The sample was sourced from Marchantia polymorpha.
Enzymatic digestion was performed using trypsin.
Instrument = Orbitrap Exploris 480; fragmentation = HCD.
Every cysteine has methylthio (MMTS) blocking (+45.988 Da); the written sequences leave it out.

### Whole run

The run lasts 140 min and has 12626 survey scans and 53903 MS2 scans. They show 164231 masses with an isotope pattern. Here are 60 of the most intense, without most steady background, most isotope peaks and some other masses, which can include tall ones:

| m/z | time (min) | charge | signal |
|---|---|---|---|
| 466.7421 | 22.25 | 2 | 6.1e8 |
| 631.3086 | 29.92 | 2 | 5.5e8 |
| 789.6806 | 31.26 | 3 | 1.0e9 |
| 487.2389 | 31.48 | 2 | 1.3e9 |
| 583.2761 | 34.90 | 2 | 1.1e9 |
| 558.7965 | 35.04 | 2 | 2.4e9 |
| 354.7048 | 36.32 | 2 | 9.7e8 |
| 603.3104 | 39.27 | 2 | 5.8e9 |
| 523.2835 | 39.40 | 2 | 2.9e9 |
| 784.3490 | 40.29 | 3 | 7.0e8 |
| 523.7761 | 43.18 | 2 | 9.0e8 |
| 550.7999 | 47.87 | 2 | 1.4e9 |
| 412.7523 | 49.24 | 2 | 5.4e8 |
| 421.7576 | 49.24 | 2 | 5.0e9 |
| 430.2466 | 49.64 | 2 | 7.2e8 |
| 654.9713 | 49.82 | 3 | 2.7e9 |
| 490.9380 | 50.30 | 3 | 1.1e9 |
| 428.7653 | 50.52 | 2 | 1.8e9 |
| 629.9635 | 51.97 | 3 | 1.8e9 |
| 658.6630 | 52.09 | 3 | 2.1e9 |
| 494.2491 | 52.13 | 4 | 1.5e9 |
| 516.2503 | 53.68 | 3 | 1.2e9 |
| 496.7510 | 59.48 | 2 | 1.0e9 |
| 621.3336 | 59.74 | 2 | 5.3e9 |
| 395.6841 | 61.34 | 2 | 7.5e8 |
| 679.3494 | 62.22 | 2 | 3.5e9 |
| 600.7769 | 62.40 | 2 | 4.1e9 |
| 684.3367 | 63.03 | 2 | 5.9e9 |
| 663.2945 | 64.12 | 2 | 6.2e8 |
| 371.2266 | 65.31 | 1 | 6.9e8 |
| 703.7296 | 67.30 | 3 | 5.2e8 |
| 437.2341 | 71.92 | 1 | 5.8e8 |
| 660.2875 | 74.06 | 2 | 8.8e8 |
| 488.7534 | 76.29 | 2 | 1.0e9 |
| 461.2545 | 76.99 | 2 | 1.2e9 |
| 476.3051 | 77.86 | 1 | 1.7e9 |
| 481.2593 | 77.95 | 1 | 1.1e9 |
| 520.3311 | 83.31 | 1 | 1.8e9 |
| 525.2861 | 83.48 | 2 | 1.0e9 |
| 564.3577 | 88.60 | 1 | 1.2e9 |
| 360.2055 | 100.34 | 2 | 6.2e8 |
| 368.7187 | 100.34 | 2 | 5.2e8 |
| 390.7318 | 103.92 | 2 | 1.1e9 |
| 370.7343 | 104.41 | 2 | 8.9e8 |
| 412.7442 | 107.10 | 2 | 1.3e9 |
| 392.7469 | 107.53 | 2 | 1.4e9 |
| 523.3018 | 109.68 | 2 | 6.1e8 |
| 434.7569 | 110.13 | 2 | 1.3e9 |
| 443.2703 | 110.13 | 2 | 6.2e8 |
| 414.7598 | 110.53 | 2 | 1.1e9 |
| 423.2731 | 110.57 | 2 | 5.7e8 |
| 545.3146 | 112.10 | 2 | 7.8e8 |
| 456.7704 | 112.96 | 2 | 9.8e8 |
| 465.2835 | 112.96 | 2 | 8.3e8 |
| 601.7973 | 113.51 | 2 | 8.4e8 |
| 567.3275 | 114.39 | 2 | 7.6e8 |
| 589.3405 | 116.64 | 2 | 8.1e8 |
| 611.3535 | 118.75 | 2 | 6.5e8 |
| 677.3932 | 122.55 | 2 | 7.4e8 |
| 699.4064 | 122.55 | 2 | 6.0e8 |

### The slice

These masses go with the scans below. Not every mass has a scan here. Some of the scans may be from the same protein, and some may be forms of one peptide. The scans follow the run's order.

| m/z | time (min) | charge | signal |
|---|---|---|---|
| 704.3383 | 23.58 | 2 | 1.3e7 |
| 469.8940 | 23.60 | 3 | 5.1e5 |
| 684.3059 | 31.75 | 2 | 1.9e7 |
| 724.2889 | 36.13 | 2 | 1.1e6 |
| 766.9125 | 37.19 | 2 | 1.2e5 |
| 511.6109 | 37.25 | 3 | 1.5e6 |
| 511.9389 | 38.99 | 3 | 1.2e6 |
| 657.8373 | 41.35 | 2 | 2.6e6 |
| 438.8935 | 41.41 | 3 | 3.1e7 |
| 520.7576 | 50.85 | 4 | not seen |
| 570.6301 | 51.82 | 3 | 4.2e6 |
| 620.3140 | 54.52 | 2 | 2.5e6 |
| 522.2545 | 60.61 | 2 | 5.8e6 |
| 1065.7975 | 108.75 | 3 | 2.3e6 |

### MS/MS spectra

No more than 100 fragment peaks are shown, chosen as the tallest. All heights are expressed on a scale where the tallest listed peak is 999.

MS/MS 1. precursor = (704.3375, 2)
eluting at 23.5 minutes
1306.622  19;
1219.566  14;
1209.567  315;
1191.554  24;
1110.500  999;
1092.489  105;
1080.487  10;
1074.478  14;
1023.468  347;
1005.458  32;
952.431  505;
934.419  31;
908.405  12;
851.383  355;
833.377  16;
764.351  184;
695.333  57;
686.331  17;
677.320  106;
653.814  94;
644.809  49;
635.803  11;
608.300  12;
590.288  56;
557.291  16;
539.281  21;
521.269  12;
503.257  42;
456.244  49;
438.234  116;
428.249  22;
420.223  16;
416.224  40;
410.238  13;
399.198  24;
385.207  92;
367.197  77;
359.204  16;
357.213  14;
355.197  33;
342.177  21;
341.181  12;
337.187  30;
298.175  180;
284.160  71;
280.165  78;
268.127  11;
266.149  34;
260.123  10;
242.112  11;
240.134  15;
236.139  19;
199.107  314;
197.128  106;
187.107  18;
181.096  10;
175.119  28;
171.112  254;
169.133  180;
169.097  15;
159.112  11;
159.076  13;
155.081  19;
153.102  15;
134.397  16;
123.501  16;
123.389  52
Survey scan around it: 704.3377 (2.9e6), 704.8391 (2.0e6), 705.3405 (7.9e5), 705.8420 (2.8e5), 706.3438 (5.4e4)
Leading candidate: TPVSATSSSSSGPSR 0.99
Protein: LysM domain-containing protein (AXG93_4448s1050, A0A176VD03)
Interpreted peaks: 175.119 (y1) | 359.204 (y3) | 416.224 (y4) | 503.257 (y5) | 590.288 (y6) | 677.320 (y7) | 764.351 (y8) | 851.383 (y9) | 952.431 (y10) | 1023.468 (y11) | 1110.500 (y12) | 1209.567 (y13) | 1306.622 (y14) | 653.814 (y14^2) | 199.107 (b2) | 298.175 (b3) | 385.207 (b4) | 456.244 (b5) | 557.291 (b6) | 342.177 (y3-NH3) | 399.198 (y4-NH3) | 833.377 (y9-H2O) | 934.419 (y10-H2O) | 1005.458 (y11-H2O) | 1092.489 (y12-H2O) | 1191.554 (y13-H2O) | 644.809 (y14-H2O^2) | 181.096 (b2-H2O) | 280.165 (b3-H2O) | 367.197 (b4-H2O) | 438.234 (b5-H2O) | 539.281 (b6-H2O) | 171.112 (a2) | 357.213 (a4) | 428.249 (a5) | 695.333 (prec-H2O^2) | 155.081 (internal GP) | 159.076 (internal SA) | 159.112 (internal VS-CO) | 169.097 (internal VS-H2O) | 169.133 (internal PV-CO) | 187.107 (internal VS) | 197.128 (internal PV) | 242.112 (internal SGP) | 260.123 (internal SAT) | 266.149 (internal PVS-H2O) | 284.160 (internal PVS) | 355.197 (internal PVSA)

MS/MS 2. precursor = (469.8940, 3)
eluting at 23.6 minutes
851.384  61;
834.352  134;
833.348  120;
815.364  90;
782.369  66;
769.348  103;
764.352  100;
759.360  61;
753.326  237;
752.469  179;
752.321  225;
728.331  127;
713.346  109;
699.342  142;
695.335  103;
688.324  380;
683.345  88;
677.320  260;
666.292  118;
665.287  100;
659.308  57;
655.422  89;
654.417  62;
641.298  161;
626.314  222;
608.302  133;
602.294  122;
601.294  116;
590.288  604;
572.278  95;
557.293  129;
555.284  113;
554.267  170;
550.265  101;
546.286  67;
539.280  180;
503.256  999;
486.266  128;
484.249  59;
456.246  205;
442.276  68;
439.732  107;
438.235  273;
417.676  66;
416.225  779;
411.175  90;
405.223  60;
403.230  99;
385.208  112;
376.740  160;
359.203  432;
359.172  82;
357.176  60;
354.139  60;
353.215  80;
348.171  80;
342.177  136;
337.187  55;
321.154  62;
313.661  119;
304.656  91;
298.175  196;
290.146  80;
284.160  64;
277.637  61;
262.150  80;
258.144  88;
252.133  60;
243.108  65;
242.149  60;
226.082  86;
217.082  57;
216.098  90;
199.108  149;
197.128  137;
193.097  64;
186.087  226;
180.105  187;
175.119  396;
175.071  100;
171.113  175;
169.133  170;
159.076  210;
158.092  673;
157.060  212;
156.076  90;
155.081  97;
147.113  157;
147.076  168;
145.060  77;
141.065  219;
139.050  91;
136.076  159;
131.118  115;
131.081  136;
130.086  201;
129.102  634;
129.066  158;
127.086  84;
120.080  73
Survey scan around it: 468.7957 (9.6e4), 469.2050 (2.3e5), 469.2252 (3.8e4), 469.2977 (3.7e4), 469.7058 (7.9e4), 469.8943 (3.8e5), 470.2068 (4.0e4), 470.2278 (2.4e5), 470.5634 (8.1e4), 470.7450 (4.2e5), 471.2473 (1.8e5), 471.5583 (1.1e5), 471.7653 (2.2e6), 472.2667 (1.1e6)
The same neutral mass as scan 1, in a different charge state and at about the same time. Recurring here: scan 1's y1, y3, y4, y5, y6, y7, y8 and y9.
Leading candidate: TPVSATSSSSSGPSR 0.99
Protein: LysM domain-containing protein (AXG93_4448s1050, A0A176VD03)
Interpreted peaks: 175.119 (y1) | 262.150 (y2) | 359.203 (y3) | 180.105 (y3^2) | 416.225 (y4) | 503.256 (y5) | 252.133 (y5^2) | 590.288 (y6) | 677.320 (y7) | 764.352 (y8) | 851.384 (y9) | 199.108 (b2) | 298.175 (b3) | 385.208 (b4) | 456.246 (b5) | 557.293 (b6) | 158.092 (y1-NH3) | 342.177 (y3-NH3) | 572.278 (y6-H2O) | 659.308 (y7-H2O) | 834.352 (y9-NH3) | 438.235 (b5-H2O) | 539.280 (b6-H2O) | 626.314 (b7-H2O) | 713.346 (b8-H2O) | 171.113 (a2) | 127.086 (internal GP-CO) | 131.081 (internal SA-CO) | 141.065 (internal SA-H2O) | 145.060 (internal SG) | 147.076 (internal SS-CO) | 155.081 (internal GP) | 157.060 (internal SS-H2O) | 159.076 (internal SA) | 169.133 (internal PV-CO) | 175.071 (internal SS) | 197.128 (internal PV) | 258.144 (internal VSA) | 284.160 (internal PVS)
Likely interfering peptide: NASDM[Oxidation]LDR, charge 2, m/z 469.21; its peaks: 186.087 (b2) | 290.146 (y2) | 403.230 (y3) | 550.265 (y4) | 665.287 (y5) | 752.321 (y6)

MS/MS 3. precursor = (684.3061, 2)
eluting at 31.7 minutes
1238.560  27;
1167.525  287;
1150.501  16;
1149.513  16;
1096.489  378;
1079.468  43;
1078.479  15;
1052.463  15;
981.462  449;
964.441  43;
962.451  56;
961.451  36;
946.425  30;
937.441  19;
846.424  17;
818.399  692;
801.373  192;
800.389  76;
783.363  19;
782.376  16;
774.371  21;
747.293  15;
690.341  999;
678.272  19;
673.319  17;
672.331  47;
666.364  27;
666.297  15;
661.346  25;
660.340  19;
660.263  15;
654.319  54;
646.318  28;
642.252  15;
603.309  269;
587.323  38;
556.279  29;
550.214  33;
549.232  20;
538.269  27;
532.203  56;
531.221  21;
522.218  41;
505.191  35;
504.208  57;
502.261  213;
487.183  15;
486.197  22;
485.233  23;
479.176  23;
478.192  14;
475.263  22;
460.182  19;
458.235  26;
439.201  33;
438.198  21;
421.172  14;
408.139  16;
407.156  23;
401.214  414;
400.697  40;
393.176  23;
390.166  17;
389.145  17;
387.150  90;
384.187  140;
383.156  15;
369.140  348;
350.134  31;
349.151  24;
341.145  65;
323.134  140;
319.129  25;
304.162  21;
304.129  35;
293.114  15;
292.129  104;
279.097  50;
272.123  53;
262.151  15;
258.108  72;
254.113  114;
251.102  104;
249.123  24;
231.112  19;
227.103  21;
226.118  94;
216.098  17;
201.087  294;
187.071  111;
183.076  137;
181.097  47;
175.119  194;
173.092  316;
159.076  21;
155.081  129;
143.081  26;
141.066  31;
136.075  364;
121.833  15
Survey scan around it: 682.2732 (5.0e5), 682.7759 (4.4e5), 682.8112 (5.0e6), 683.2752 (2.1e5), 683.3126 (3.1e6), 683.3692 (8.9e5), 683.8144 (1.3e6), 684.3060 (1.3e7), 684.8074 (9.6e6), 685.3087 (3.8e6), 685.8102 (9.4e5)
Leading candidate: EAADYQSTTPER 0.99
Protein: LysM domain-containing protein (AXG93_4448s1050, A0A176VD03)
Interpreted peaks: 175.119 (y1) | 304.162 (y2) | 401.214 (y3) | 502.261 (y4) | 603.309 (y5) | 690.341 (y6) | 818.399 (y7) | 981.462 (y8) | 1096.489 (y9) | 1167.525 (y10) | 1238.560 (y11) | 201.087 (b2) | 272.123 (b3) | 387.150 (b4) | 550.214 (b5) | 678.272 (b6) | 384.187 (y3-NH3) | 485.233 (y4-NH3) | 672.331 (y6-H2O) | 673.319 (y6-NH3) | 800.389 (y7-H2O) | 801.373 (y7-NH3) | 400.697 (y7-H2O^2) | 964.441 (y8-NH3) | 1078.479 (y9-H2O) | 1079.468 (y9-NH3) | 1149.513 (y10-H2O) | 1150.501 (y10-NH3) | 183.076 (b2-H2O) | 254.113 (b3-H2O) | 369.140 (b4-H2O) | 532.203 (b5-H2O) | 660.263 (b6-H2O) | 747.293 (b7-H2O) | 173.092 (a2) | 522.218 (a5) | 143.081 (internal AA) | 159.076 (internal AD-CO) | 187.071 (internal AD) | 216.098 (internal QS) | 227.103 (internal PE) | 251.102 (internal DY-CO) | 258.108 (internal AAD) | 279.097 (internal DY) | 292.129 (internal YQ) | 350.134 (internal ADY) | 407.156 (internal DYQ) | 421.172 (internal AADY) | 478.192 (internal ADYQ) | 136.075 (immonium Y)

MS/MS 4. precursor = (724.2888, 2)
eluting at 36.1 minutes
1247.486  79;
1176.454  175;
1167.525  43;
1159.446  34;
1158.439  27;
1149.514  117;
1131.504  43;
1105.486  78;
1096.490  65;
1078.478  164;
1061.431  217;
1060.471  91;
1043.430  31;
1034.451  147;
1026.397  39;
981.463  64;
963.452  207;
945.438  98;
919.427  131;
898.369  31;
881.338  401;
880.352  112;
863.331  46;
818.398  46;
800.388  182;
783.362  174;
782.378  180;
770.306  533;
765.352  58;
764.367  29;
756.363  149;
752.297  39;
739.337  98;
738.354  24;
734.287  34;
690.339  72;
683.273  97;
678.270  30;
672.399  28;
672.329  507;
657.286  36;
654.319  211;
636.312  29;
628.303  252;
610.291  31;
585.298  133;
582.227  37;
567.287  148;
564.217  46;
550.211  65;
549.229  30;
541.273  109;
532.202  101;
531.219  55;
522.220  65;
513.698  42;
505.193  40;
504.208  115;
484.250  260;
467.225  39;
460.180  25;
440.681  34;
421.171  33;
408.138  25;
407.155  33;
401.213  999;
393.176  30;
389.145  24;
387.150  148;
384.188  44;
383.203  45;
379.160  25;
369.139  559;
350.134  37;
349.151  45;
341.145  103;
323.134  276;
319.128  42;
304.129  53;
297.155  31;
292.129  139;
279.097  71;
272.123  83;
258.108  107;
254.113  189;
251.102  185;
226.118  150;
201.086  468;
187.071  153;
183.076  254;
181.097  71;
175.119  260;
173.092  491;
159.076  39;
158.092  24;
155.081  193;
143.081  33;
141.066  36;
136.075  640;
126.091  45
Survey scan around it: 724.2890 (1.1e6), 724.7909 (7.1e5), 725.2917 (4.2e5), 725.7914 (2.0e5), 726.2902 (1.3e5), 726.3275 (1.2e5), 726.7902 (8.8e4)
Against scan 3, the neutral mass is about 79.97 Da heavier. The peaks in common include that scan's b2, b3, b4, b5, b6, y1 and y3. Shifted by that mass: scan 3's y4 to 582.227, y5 to 683.273, y6 to 770.306, y7 to 898.369, y8 to 1061.431.
Leading candidate: EAADYQSTT[Phospho]PER 0.99
Protein: LysM domain-containing protein (AXG93_4448s1050, A0A176VD03)
Interpreted peaks: 175.119 (y1) | 401.213 (y3) | 582.227 (y4) | 683.273 (y5) | 770.306 (y6) | 898.369 (y7) | 1061.431 (y8) | 531.219 (y8^2) | 1176.454 (y9) | 1247.486 (y10) | 201.086 (b2) | 272.123 (b3) | 387.150 (b4) | 550.211 (b5) | 678.270 (b6) | 158.092 (y1-NH3) | 383.203 (y3-H2O) | 384.188 (y3-NH3) | 484.250 (y4-H3PO4) | 564.217 (y4-H2O) | 585.298 (y5-H3PO4) | 672.329 (y6-H3PO4) | 752.297 (y6-H2O) | 800.388 (y7-H3PO4) | 880.352 (y7-H2O) | 881.338 (y7-NH3) | 440.681 (y7-H2O^2) | 963.452 (y8-H3PO4) | 1078.478 (y9-H3PO4) | 1158.439 (y9-H2O) | 1149.514 (y10-H3PO4) | 183.076 (b2-H2O) | 254.113 (b3-H2O) | 369.139 (b4-H2O) | 532.202 (b5-H2O) | 173.092 (a2) | 522.220 (a5) | 143.081 (internal AA) | 159.076 (internal AD-CO) | 187.071 (internal AD) | 251.102 (internal DY-CO) | 258.108 (internal AAD) | 279.097 (internal DY) | 292.129 (internal YQ) | 350.134 (internal ADY) | 379.160 (internal YQS) | 407.155 (internal DYQ) | 421.171 (internal AADY) | 136.075 (immonium Y) | 1159.446 (y9-H2O 13C)

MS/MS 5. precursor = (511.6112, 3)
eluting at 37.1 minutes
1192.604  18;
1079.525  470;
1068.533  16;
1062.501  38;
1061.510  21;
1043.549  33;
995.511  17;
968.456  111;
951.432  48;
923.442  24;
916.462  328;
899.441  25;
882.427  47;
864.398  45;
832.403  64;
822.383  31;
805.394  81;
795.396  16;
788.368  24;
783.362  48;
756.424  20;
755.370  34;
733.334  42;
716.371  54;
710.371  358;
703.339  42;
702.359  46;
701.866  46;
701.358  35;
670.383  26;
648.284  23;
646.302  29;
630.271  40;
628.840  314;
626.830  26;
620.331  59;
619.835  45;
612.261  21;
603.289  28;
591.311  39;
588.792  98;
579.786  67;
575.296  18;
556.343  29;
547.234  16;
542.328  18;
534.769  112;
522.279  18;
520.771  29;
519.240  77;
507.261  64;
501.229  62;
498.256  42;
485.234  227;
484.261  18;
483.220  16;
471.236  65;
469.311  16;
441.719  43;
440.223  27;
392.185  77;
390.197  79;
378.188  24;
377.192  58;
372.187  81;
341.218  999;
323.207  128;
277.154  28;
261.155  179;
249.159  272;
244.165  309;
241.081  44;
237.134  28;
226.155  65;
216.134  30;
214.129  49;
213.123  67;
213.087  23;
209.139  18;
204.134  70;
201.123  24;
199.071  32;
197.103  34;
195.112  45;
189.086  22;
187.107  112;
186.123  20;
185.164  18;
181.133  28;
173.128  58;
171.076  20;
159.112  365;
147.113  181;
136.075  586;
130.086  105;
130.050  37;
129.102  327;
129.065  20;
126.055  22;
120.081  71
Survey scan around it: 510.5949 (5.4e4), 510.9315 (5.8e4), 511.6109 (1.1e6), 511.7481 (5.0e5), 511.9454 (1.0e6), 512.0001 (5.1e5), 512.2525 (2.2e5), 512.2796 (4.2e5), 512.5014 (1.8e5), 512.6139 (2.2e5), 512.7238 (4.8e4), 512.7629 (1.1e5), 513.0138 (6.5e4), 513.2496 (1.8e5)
Leading candidate: LYGRPEFNSKPPK 0.99
Protein: LysM domain-containing protein (AXG93_4448s1050, A0A176VD03)
Interpreted peaks: 147.113 (y1) | 244.165 (y2) | 341.218 (y3) | 469.311 (y4) | 556.343 (y5) | 670.383 (y6) | 1043.549 (y9) | 522.279 (y9^2) | 628.840 (y11^2) | 710.371 (y12^2) | 277.154 (b2) | 716.371 (b6) | 1192.604 (b10) | 129.102 (y1-H2O) | 130.086 (y1-NH3) | 226.155 (y2-H2O) | 323.207 (y3-H2O) | 619.835 (y11-H2O^2) | 620.331 (y11-NH3^2) | 249.159 (a2) | 195.112 (internal PP) | 214.129 (internal GR) | 216.134 (internal SK) | 377.192 (internal YGR) | 440.223 (internal GRPE) | 703.339 (internal PEFNSK) | 120.081 (immonium F) | 136.075 (immonium Y)
Likely interfering peptide: SVSTDKDVHVIAGSEEEGGK, charge 4, m/z 511.75; its peaks: 187.107 (b2) | 204.134 (y2) | 261.155 (y3) | 390.197 (y4) | 519.240 (y5) | 648.284 (y6) | 733.334 (b7) | 832.403 (b8) | 1068.533 (b10)

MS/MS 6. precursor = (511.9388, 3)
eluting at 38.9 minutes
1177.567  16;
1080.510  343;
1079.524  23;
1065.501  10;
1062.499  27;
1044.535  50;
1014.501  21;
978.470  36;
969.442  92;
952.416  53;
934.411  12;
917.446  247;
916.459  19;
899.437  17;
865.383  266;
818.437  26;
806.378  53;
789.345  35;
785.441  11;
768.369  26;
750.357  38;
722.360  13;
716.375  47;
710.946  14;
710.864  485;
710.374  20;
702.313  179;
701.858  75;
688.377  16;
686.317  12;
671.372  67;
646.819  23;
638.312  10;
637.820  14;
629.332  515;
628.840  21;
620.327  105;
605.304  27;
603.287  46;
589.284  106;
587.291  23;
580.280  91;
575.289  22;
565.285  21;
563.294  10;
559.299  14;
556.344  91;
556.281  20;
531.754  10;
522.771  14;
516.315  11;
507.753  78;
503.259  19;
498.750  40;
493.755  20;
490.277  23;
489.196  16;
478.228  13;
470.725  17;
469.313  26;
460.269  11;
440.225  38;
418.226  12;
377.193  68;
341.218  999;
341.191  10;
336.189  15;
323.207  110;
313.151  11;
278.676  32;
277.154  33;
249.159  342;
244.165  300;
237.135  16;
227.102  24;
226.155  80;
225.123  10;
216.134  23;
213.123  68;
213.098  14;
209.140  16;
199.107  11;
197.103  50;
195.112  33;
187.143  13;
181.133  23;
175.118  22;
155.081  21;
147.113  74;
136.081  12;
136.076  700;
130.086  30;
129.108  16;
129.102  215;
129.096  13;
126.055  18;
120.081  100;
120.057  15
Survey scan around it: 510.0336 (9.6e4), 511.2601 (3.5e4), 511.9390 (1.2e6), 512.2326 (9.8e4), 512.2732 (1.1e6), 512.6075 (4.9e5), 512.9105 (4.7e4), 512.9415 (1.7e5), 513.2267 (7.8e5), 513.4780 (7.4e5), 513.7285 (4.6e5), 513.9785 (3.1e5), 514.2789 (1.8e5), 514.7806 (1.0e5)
Relative to scan 5, this peptide measures about 0.98 Da heavier. Recurring here: scan 5's b2, b6, y1, y2, y3, y4 and y5. Moved by the same mass, divided by the ion's charge: scan 5's y6 to 671.372, y9 to 1044.535, y9^2 to 522.771, y11^2 to 629.332, y12^2 to 710.864.
Leading candidate: LYGRPEFN[Deamidated]SKPPK 0.99
Protein: LysM domain-containing protein (AXG93_4448s1050, A0A176VD03)
Interpreted peaks: 147.113 (y1) | 244.165 (y2) | 341.218 (y3) | 469.313 (y4) | 556.344 (y5) | 278.676 (y5^2) | 671.372 (y6) | 336.189 (y6^2) | 818.437 (y7) | 1044.535 (y9) | 522.771 (y9^2) | 629.332 (y11^2) | 710.864 (y12^2) | 277.154 (b2) | 490.277 (b4) | 716.375 (b6) | 978.470 (b8) | 1065.501 (b9) | 129.102 (y1-H2O) | 130.086 (y1-NH3) | 226.155 (y2-H2O) | 323.207 (y3-H2O) | 620.327 (y11-H2O^2) | 701.858 (y12-H2O^2) | 249.159 (a2) | 688.377 (a6) | 195.112 (internal PP) | 199.107 (internal PE-CO) | 216.134 (internal SK) | 227.102 (internal PE) | 377.193 (internal YGR) | 440.225 (internal GRPE) | 478.228 (internal FN[Deamidated]SK) | 489.196 (internal PEFN[Deamidated]) | 120.081 (immonium F) | 136.076 (immonium Y)

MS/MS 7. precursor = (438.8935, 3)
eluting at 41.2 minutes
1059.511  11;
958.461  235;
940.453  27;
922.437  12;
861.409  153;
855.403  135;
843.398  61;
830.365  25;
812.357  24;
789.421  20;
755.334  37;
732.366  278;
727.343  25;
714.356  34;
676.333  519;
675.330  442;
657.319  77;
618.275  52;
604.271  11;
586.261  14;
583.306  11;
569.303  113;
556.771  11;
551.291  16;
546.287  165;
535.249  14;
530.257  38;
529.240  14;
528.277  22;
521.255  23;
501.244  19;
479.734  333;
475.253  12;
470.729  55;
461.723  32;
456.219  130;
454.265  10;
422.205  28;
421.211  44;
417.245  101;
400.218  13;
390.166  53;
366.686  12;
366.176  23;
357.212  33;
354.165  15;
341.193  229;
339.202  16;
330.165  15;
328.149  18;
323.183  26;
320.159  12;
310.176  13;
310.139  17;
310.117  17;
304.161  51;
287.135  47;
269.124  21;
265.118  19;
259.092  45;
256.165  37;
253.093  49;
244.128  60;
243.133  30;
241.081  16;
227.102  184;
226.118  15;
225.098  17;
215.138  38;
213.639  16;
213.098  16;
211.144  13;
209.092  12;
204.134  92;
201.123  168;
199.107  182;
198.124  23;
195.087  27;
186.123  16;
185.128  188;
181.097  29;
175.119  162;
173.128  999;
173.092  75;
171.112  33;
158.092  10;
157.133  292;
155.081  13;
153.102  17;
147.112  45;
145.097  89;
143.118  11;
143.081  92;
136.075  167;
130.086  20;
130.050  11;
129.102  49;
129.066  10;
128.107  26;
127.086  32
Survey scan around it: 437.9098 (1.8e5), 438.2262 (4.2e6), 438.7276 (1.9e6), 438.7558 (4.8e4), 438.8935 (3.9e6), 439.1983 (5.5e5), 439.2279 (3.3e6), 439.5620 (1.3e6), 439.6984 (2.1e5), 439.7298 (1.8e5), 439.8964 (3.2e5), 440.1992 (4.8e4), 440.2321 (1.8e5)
Leading candidate: LAATPEYIDHGK 0.99
Protein: LysM domain-containing protein (AXG93_4448s1050, A0A176VD03)
Interpreted peaks: 147.112 (y1) | 204.134 (y2) | 341.193 (y3) | 456.219 (y4) | 569.303 (y5) | 732.366 (y6) | 366.686 (y6^2) | 861.409 (y7) | 958.461 (y8) | 479.734 (y8^2) | 1059.511 (y9) | 530.257 (y9^2) | 185.128 (b2) | 256.165 (b3) | 357.212 (b4) | 454.265 (b5) | 583.306 (b6) | 129.102 (y1-H2O) | 130.086 (y1-NH3) | 186.123 (y2-H2O) | 323.183 (y3-H2O) | 551.291 (y5-H2O) | 714.356 (y6-H2O) | 843.398 (y7-H2O) | 422.205 (y7-H2O^2) | 940.453 (y8-H2O) | 470.729 (y8-H2O^2) | 521.255 (y9-H2O^2) | 556.771 (y10-H2O^2) | 339.202 (b4-H2O) | 157.133 (a2) | 226.118 (internal AAT-H2O) | 244.128 (internal AAT) | 310.139 (internal TPE-H2O) | 328.149 (internal TPE) | 366.176 (internal IDH) | 390.166 (internal PEY) | 529.240 (internal YIDH) | 618.275 (internal PEYID) | 755.334 (internal PEYIDH) | 136.075 (immonium Y)

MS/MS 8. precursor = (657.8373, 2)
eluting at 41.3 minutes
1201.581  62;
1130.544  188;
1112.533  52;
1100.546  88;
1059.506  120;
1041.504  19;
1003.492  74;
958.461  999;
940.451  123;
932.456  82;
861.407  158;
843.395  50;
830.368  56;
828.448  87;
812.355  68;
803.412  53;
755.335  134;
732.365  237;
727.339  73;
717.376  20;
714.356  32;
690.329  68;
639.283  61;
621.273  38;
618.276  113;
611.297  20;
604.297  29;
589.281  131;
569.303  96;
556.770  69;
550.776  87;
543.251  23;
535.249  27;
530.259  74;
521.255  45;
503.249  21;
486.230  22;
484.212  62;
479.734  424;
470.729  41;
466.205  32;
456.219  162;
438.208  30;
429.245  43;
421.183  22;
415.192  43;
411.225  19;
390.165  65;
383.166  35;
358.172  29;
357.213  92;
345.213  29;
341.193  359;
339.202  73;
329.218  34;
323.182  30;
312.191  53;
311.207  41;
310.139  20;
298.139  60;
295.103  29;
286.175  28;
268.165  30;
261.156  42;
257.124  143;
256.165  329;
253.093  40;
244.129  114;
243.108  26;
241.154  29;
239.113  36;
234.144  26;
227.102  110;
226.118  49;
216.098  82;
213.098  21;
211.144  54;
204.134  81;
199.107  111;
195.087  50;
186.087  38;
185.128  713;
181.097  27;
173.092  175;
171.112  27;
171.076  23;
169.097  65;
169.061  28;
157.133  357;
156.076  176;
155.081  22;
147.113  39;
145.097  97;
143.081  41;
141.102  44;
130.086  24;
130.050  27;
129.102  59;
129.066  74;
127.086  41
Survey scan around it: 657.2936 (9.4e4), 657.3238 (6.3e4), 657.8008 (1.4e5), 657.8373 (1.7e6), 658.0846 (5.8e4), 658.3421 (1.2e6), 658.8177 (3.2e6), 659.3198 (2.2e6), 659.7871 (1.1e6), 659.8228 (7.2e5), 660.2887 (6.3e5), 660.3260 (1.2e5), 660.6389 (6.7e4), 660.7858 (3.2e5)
Same neutral mass as scan 7, at another charge and at about the same time. Shared peaks include that scan's y4, y5, y6, y7, y8, y8^2, y9 and y9^2.
Leading candidate: LAATPEYIDHGK 0.99
Protein: LysM domain-containing protein (AXG93_4448s1050, A0A176VD03)
Interpreted peaks: 147.113 (y1) | 204.134 (y2) | 341.193 (y3) | 456.219 (y4) | 569.303 (y5) | 732.365 (y6) | 861.407 (y7) | 958.461 (y8) | 479.734 (y8^2) | 1059.506 (y9) | 530.259 (y9^2) | 1130.544 (y10) | 1201.581 (y11) | 185.128 (b2) | 256.165 (b3) | 357.213 (b4) | 129.102 (y1-H2O) | 130.086 (y1-NH3) | 323.182 (y3-H2O) | 438.208 (y4-H2O) | 714.356 (y6-H2O) | 358.172 (y6-NH3^2) | 843.395 (y7-H2O) | 940.451 (y8-H2O) | 470.729 (y8-H2O^2) | 1041.504 (y9-H2O) | 521.255 (y9-H2O^2) | 1112.533 (y10-H2O) | 556.770 (y10-H2O^2) | 339.202 (b4-H2O) | 157.133 (a2) | 329.218 (a4) | 143.081 (internal AA) | 145.097 (internal AT-CO) | 155.081 (internal AT-H2O) | 171.112 (internal TP-CO) | 173.092 (internal AT) | 181.097 (internal TP-H2O) | 195.087 (internal HG) | 199.107 (internal TP) | 226.118 (internal AAT-H2O) | 227.102 (internal PE) | 244.129 (internal AAT) | 253.093 (internal DH) | 390.165 (internal PEY) | 503.249 (internal PEYI) | 618.276 (internal PEYID) | 755.335 (internal PEYIDH)

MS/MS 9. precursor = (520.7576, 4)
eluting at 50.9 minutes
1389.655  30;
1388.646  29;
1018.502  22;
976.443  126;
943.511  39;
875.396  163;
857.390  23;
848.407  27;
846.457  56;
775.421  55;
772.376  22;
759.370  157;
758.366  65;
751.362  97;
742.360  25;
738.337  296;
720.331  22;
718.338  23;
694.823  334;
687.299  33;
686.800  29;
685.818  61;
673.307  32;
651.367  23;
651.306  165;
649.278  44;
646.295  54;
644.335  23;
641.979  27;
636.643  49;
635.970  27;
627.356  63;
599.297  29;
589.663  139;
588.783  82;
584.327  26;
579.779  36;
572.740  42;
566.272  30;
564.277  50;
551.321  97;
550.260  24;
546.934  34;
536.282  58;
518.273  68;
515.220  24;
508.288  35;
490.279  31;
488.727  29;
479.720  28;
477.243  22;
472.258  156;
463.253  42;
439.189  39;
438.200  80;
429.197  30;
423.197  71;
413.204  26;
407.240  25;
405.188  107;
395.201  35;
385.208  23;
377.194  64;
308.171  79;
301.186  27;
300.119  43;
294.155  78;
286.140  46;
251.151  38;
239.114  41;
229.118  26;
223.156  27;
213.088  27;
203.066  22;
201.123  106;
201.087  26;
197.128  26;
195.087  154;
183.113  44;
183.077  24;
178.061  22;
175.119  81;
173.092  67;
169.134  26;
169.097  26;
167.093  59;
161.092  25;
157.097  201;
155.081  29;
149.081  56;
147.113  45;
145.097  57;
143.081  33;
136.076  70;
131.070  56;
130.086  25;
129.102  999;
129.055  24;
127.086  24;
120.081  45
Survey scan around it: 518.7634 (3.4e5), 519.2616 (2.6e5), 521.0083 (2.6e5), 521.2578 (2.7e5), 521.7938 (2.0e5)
Leading candidate: GVEVGHLPDSITHSSSSQSR 0.99
Protein: LysM domain-containing protein (AXG93_4448s1050, A0A176VD03)
Interpreted peaks: 175.119 (y1) | 477.243 (y4) | 564.277 (y5) | 651.306 (y6) | 738.337 (y7) | 875.396 (y8) | 438.200 (y8^2) | 976.443 (y9) | 488.727 (y9^2) | 588.783 (y11^2) | 646.295 (y12^2) | 1388.646 (y13) | 694.823 (y13^2) | 751.362 (y14^2) | 546.934 (y15^3) | 848.407 (y16^2) | 641.979 (y18^3) | 157.097 (b2) | 286.140 (b3) | 385.208 (b4) | 635.970 (b19^3) | 720.331 (y7-H2O) | 857.390 (y8-H2O) | 429.197 (y8-H2O^2) | 479.720 (y9-H2O^2) | 579.779 (y11-H2O^2) | 685.818 (y13-H2O^2) | 742.360 (y14-H2O^2) | 129.102 (a2) | 167.093 (internal GH-CO) | 183.113 (internal SI-H2O) | 195.087 (internal GH) | 201.123 (internal SI) | 203.066 (internal DS) | 213.088 (internal PD) | 223.156 (internal HL-CO) | 229.118 (internal VE) | 239.114 (internal TH) | 251.151 (internal HL) | 294.155 (internal VGH) | 300.119 (internal PDS) | 308.171 (internal GHL) | 407.240 (internal VGHL) | 413.204 (internal LPDS) | 423.197 (internal EVGH) | 1389.655 (y13 13C)

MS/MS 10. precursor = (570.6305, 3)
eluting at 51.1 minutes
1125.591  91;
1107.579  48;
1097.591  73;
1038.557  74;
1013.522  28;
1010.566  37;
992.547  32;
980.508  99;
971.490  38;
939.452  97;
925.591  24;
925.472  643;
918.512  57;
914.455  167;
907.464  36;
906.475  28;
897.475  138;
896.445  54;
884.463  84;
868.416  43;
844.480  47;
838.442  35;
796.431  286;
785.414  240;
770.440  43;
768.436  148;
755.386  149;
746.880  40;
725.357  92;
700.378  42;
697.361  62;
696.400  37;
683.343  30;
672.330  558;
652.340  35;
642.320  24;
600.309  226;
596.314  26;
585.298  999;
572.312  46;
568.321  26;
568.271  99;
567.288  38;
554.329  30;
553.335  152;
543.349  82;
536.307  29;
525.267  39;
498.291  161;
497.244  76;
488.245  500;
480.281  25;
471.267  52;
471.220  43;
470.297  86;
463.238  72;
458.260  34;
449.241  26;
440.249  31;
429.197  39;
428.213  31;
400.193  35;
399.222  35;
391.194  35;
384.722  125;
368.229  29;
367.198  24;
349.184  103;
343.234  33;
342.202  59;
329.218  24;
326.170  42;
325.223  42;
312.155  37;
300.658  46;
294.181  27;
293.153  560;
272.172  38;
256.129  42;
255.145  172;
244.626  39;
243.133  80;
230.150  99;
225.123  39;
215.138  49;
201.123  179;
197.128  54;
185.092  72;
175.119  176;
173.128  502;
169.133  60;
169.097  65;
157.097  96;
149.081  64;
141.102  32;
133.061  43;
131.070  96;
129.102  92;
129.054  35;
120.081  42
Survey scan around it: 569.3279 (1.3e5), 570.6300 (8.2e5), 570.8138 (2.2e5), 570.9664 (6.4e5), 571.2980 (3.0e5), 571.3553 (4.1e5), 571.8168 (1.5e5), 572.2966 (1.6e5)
Leading candidate: SINREPVELSPPSER 0.99
Protein: LysM domain-containing protein (AXG93_4448s1050, A0A176VD03)
Interpreted peaks: 175.119 (y1) | 391.194 (y3) | 488.245 (y4) | 244.626 (y4^2) | 585.298 (y5) | 293.153 (y5^2) | 672.330 (y6) | 785.414 (y7) | 914.455 (y8) | 1013.522 (y9) | 755.386 (y13^2) | 201.123 (b2) | 471.267 (b4) | 600.309 (b5) | 300.658 (b5^2) | 697.361 (b6) | 349.184 (b6^2) | 796.431 (b7) | 925.472 (b8) | 463.238 (b8^2) | 1038.557 (b9) | 1125.591 (b10) | 471.220 (y4-NH3) | 567.288 (y5-H2O) | 568.271 (y5-NH3) | 896.445 (y8-H2O) | 907.464 (b8-H2O) | 1107.579 (b10-H2O) | 173.128 (a2) | 572.312 (a5) | 768.436 (a7) | 897.475 (a8) | 1010.566 (a9) | 1097.591 (a10) | 157.097 (internal SP-CO) | 169.133 (internal PV-CO) | 185.092 (internal SP) | 197.128 (internal PV) | 215.138 (internal EL-CO) | 225.123 (internal EL-H2O) | 243.133 (internal EL) | 326.170 (internal EPV) | 342.202 (internal VEL) | 400.193 (internal NRE) | 497.244 (internal NREP)

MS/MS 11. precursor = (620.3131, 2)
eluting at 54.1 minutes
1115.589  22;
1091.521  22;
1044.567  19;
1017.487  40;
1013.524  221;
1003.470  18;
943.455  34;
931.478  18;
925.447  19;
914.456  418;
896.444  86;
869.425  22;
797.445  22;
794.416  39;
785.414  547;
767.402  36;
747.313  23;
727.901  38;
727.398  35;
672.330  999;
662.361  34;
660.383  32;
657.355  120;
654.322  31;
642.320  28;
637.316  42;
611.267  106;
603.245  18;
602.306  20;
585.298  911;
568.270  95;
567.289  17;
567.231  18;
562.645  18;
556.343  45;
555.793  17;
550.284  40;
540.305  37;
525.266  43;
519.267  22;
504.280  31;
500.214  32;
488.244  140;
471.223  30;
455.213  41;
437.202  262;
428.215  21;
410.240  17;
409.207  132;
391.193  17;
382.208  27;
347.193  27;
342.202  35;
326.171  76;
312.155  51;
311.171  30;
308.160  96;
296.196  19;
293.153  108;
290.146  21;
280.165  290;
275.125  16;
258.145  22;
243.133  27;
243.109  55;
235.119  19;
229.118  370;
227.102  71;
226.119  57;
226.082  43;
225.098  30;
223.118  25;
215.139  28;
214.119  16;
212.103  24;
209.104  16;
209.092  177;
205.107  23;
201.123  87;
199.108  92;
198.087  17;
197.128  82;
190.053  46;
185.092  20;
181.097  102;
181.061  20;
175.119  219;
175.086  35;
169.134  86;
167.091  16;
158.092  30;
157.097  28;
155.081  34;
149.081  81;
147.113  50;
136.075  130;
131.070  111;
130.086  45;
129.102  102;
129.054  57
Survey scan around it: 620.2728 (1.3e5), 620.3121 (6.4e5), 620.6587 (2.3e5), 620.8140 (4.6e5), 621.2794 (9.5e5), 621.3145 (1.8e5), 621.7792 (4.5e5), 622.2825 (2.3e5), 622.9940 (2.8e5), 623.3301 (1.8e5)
Against scan 10, the neutral mass is about 470.26 Da lighter. Shared peaks include scan 10's y3, y4, y5, y5^2, y6, y7, y8 and y9. Shifted by that mass: scan 10's b6 to 227.102 (b2 here), b7 to 326.171 (b3 here), b8 to 455.213 (b4 here).
Leading candidate: EPVELSPPSER 0.99
Protein: LysM domain-containing protein (AXG93_4448s1050, A0A176VD03)
Interpreted peaks: 175.119 (y1) | 391.193 (y3) | 488.244 (y4) | 585.298 (y5) | 293.153 (y5^2) | 672.330 (y6) | 785.414 (y7) | 914.456 (y8) | 1013.524 (y9) | 555.793 (y10^2) | 227.102 (b2) | 326.171 (b3) | 455.213 (b4) | 158.092 (y1-NH3) | 471.223 (y4-NH3) | 567.289 (y5-H2O) | 568.270 (y5-NH3) | 654.322 (y6-H2O) | 767.402 (y7-H2O) | 896.444 (y8-H2O) | 209.092 (b2-H2O) | 308.160 (b3-H2O) | 437.202 (b4-H2O) | 550.284 (b5-H2O) | 637.316 (b6-H2O) | 199.108 (a2) | 157.097 (internal SP-CO) | 169.134 (internal PV-CO) | 185.092 (internal SP) | 197.128 (internal PV) | 201.123 (internal LS) | 215.139 (internal EL-CO) | 229.118 (internal VE) | 243.133 (internal EL) | 342.202 (internal VEL)

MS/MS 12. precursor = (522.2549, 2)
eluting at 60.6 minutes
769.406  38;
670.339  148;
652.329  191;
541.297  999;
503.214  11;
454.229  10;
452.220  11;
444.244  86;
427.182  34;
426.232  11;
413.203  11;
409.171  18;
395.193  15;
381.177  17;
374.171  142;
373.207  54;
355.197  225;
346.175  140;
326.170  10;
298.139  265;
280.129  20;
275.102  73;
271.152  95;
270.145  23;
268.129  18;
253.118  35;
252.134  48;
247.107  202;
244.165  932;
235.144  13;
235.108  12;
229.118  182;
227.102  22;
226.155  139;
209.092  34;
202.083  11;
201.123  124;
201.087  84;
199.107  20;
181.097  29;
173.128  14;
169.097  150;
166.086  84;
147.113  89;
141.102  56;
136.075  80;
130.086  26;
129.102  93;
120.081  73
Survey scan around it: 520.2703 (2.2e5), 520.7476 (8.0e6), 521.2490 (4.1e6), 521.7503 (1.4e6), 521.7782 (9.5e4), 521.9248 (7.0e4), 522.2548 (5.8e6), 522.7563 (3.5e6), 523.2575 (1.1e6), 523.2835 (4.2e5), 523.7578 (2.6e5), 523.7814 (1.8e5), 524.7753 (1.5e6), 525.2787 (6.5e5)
Leading candidate: [Gln->pyro-Glu]-QYVEPAEPK 0.99
Protein: LysM domain-containing protein (AXG93_4448s1050, A0A176VD03)
Interpreted peaks: 147.113 (y1) | 244.165 (y2) | 373.207 (y3) | 444.244 (y4) | 541.297 (y5) | 271.152 (y5^2) | 670.339 (y6) | 769.406 (y7) | 275.102 (b2) | 374.171 (b3) | 503.214 (b4) | 129.102 (y1-H2O) | 130.086 (y1-NH3) | 226.155 (y2-H2O) | 355.197 (y3-H2O) | 426.232 (y4-H2O) | 652.329 (y6-H2O) | 247.107 (a2) | 346.175 (a3) | 141.102 (internal PA-CO) | 169.097 (internal PA) | 199.107 (internal EP-CO) | 201.087 (internal AE) | 201.123 (internal VE-CO) | 209.092 (internal EP-H2O) | 227.102 (internal EP) | 229.118 (internal VE) | 280.129 (internal EPA-H2O) | 298.139 (internal EPA) | 326.170 (internal VEP) | 395.193 (internal PAEP) | 427.182 (internal EPAE) | 136.075 (immonium Y)

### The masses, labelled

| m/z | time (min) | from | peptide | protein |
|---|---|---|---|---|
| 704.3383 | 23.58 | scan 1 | TPVSATSSSSSGPSR | LysM domain-containing protein (A0A176VD03) |
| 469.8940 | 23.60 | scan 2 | TPVSATSSSSSGPSR | LysM domain-containing protein (A0A176VD03) |
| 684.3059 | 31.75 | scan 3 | EAADYQSTTPER | LysM domain-containing protein (A0A176VD03) |
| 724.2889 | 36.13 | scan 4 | EAADYQSTT[Phospho]PER | LysM domain-containing protein (A0A176VD03) |
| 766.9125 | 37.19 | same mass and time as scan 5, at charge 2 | LYGRPEFNSKPPK | LysM domain-containing protein (A0A176VD03) |
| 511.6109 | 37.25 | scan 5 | LYGRPEFNSKPPK | LysM domain-containing protein (A0A176VD03) |
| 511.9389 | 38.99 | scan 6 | LYGRPEFN[Deamidated]SKPPK | LysM domain-containing protein (A0A176VD03) |
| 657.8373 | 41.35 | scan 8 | LAATPEYIDHGK | LysM domain-containing protein (A0A176VD03) |
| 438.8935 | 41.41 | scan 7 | LAATPEYIDHGK | LysM domain-containing protein (A0A176VD03) |
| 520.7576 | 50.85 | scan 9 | GVEVGHLPDSITHSSSSQSR | LysM domain-containing protein (A0A176VD03) |
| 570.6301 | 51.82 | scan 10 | SINREPVELSPPSER | LysM domain-containing protein (A0A176VD03) |
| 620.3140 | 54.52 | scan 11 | EPVELSPPSER | LysM domain-containing protein (A0A176VD03) |
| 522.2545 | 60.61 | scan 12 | [Gln->pyro-Glu]-QYVEPAEPK | LysM domain-containing protein (A0A176VD03) |
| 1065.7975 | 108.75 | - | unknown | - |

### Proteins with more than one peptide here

- Scans 1, 2, 3, 4, 5, 6, 7, 8, 9, 10, 11 and 12: 8 peptides of LysM domain-containing protein (AXG93_4448s1050, A0A176VD03). These scans cover residues 681-693, 721-729, 759-778, 782-793, 800-826 and 832-846 of its 1783 residues.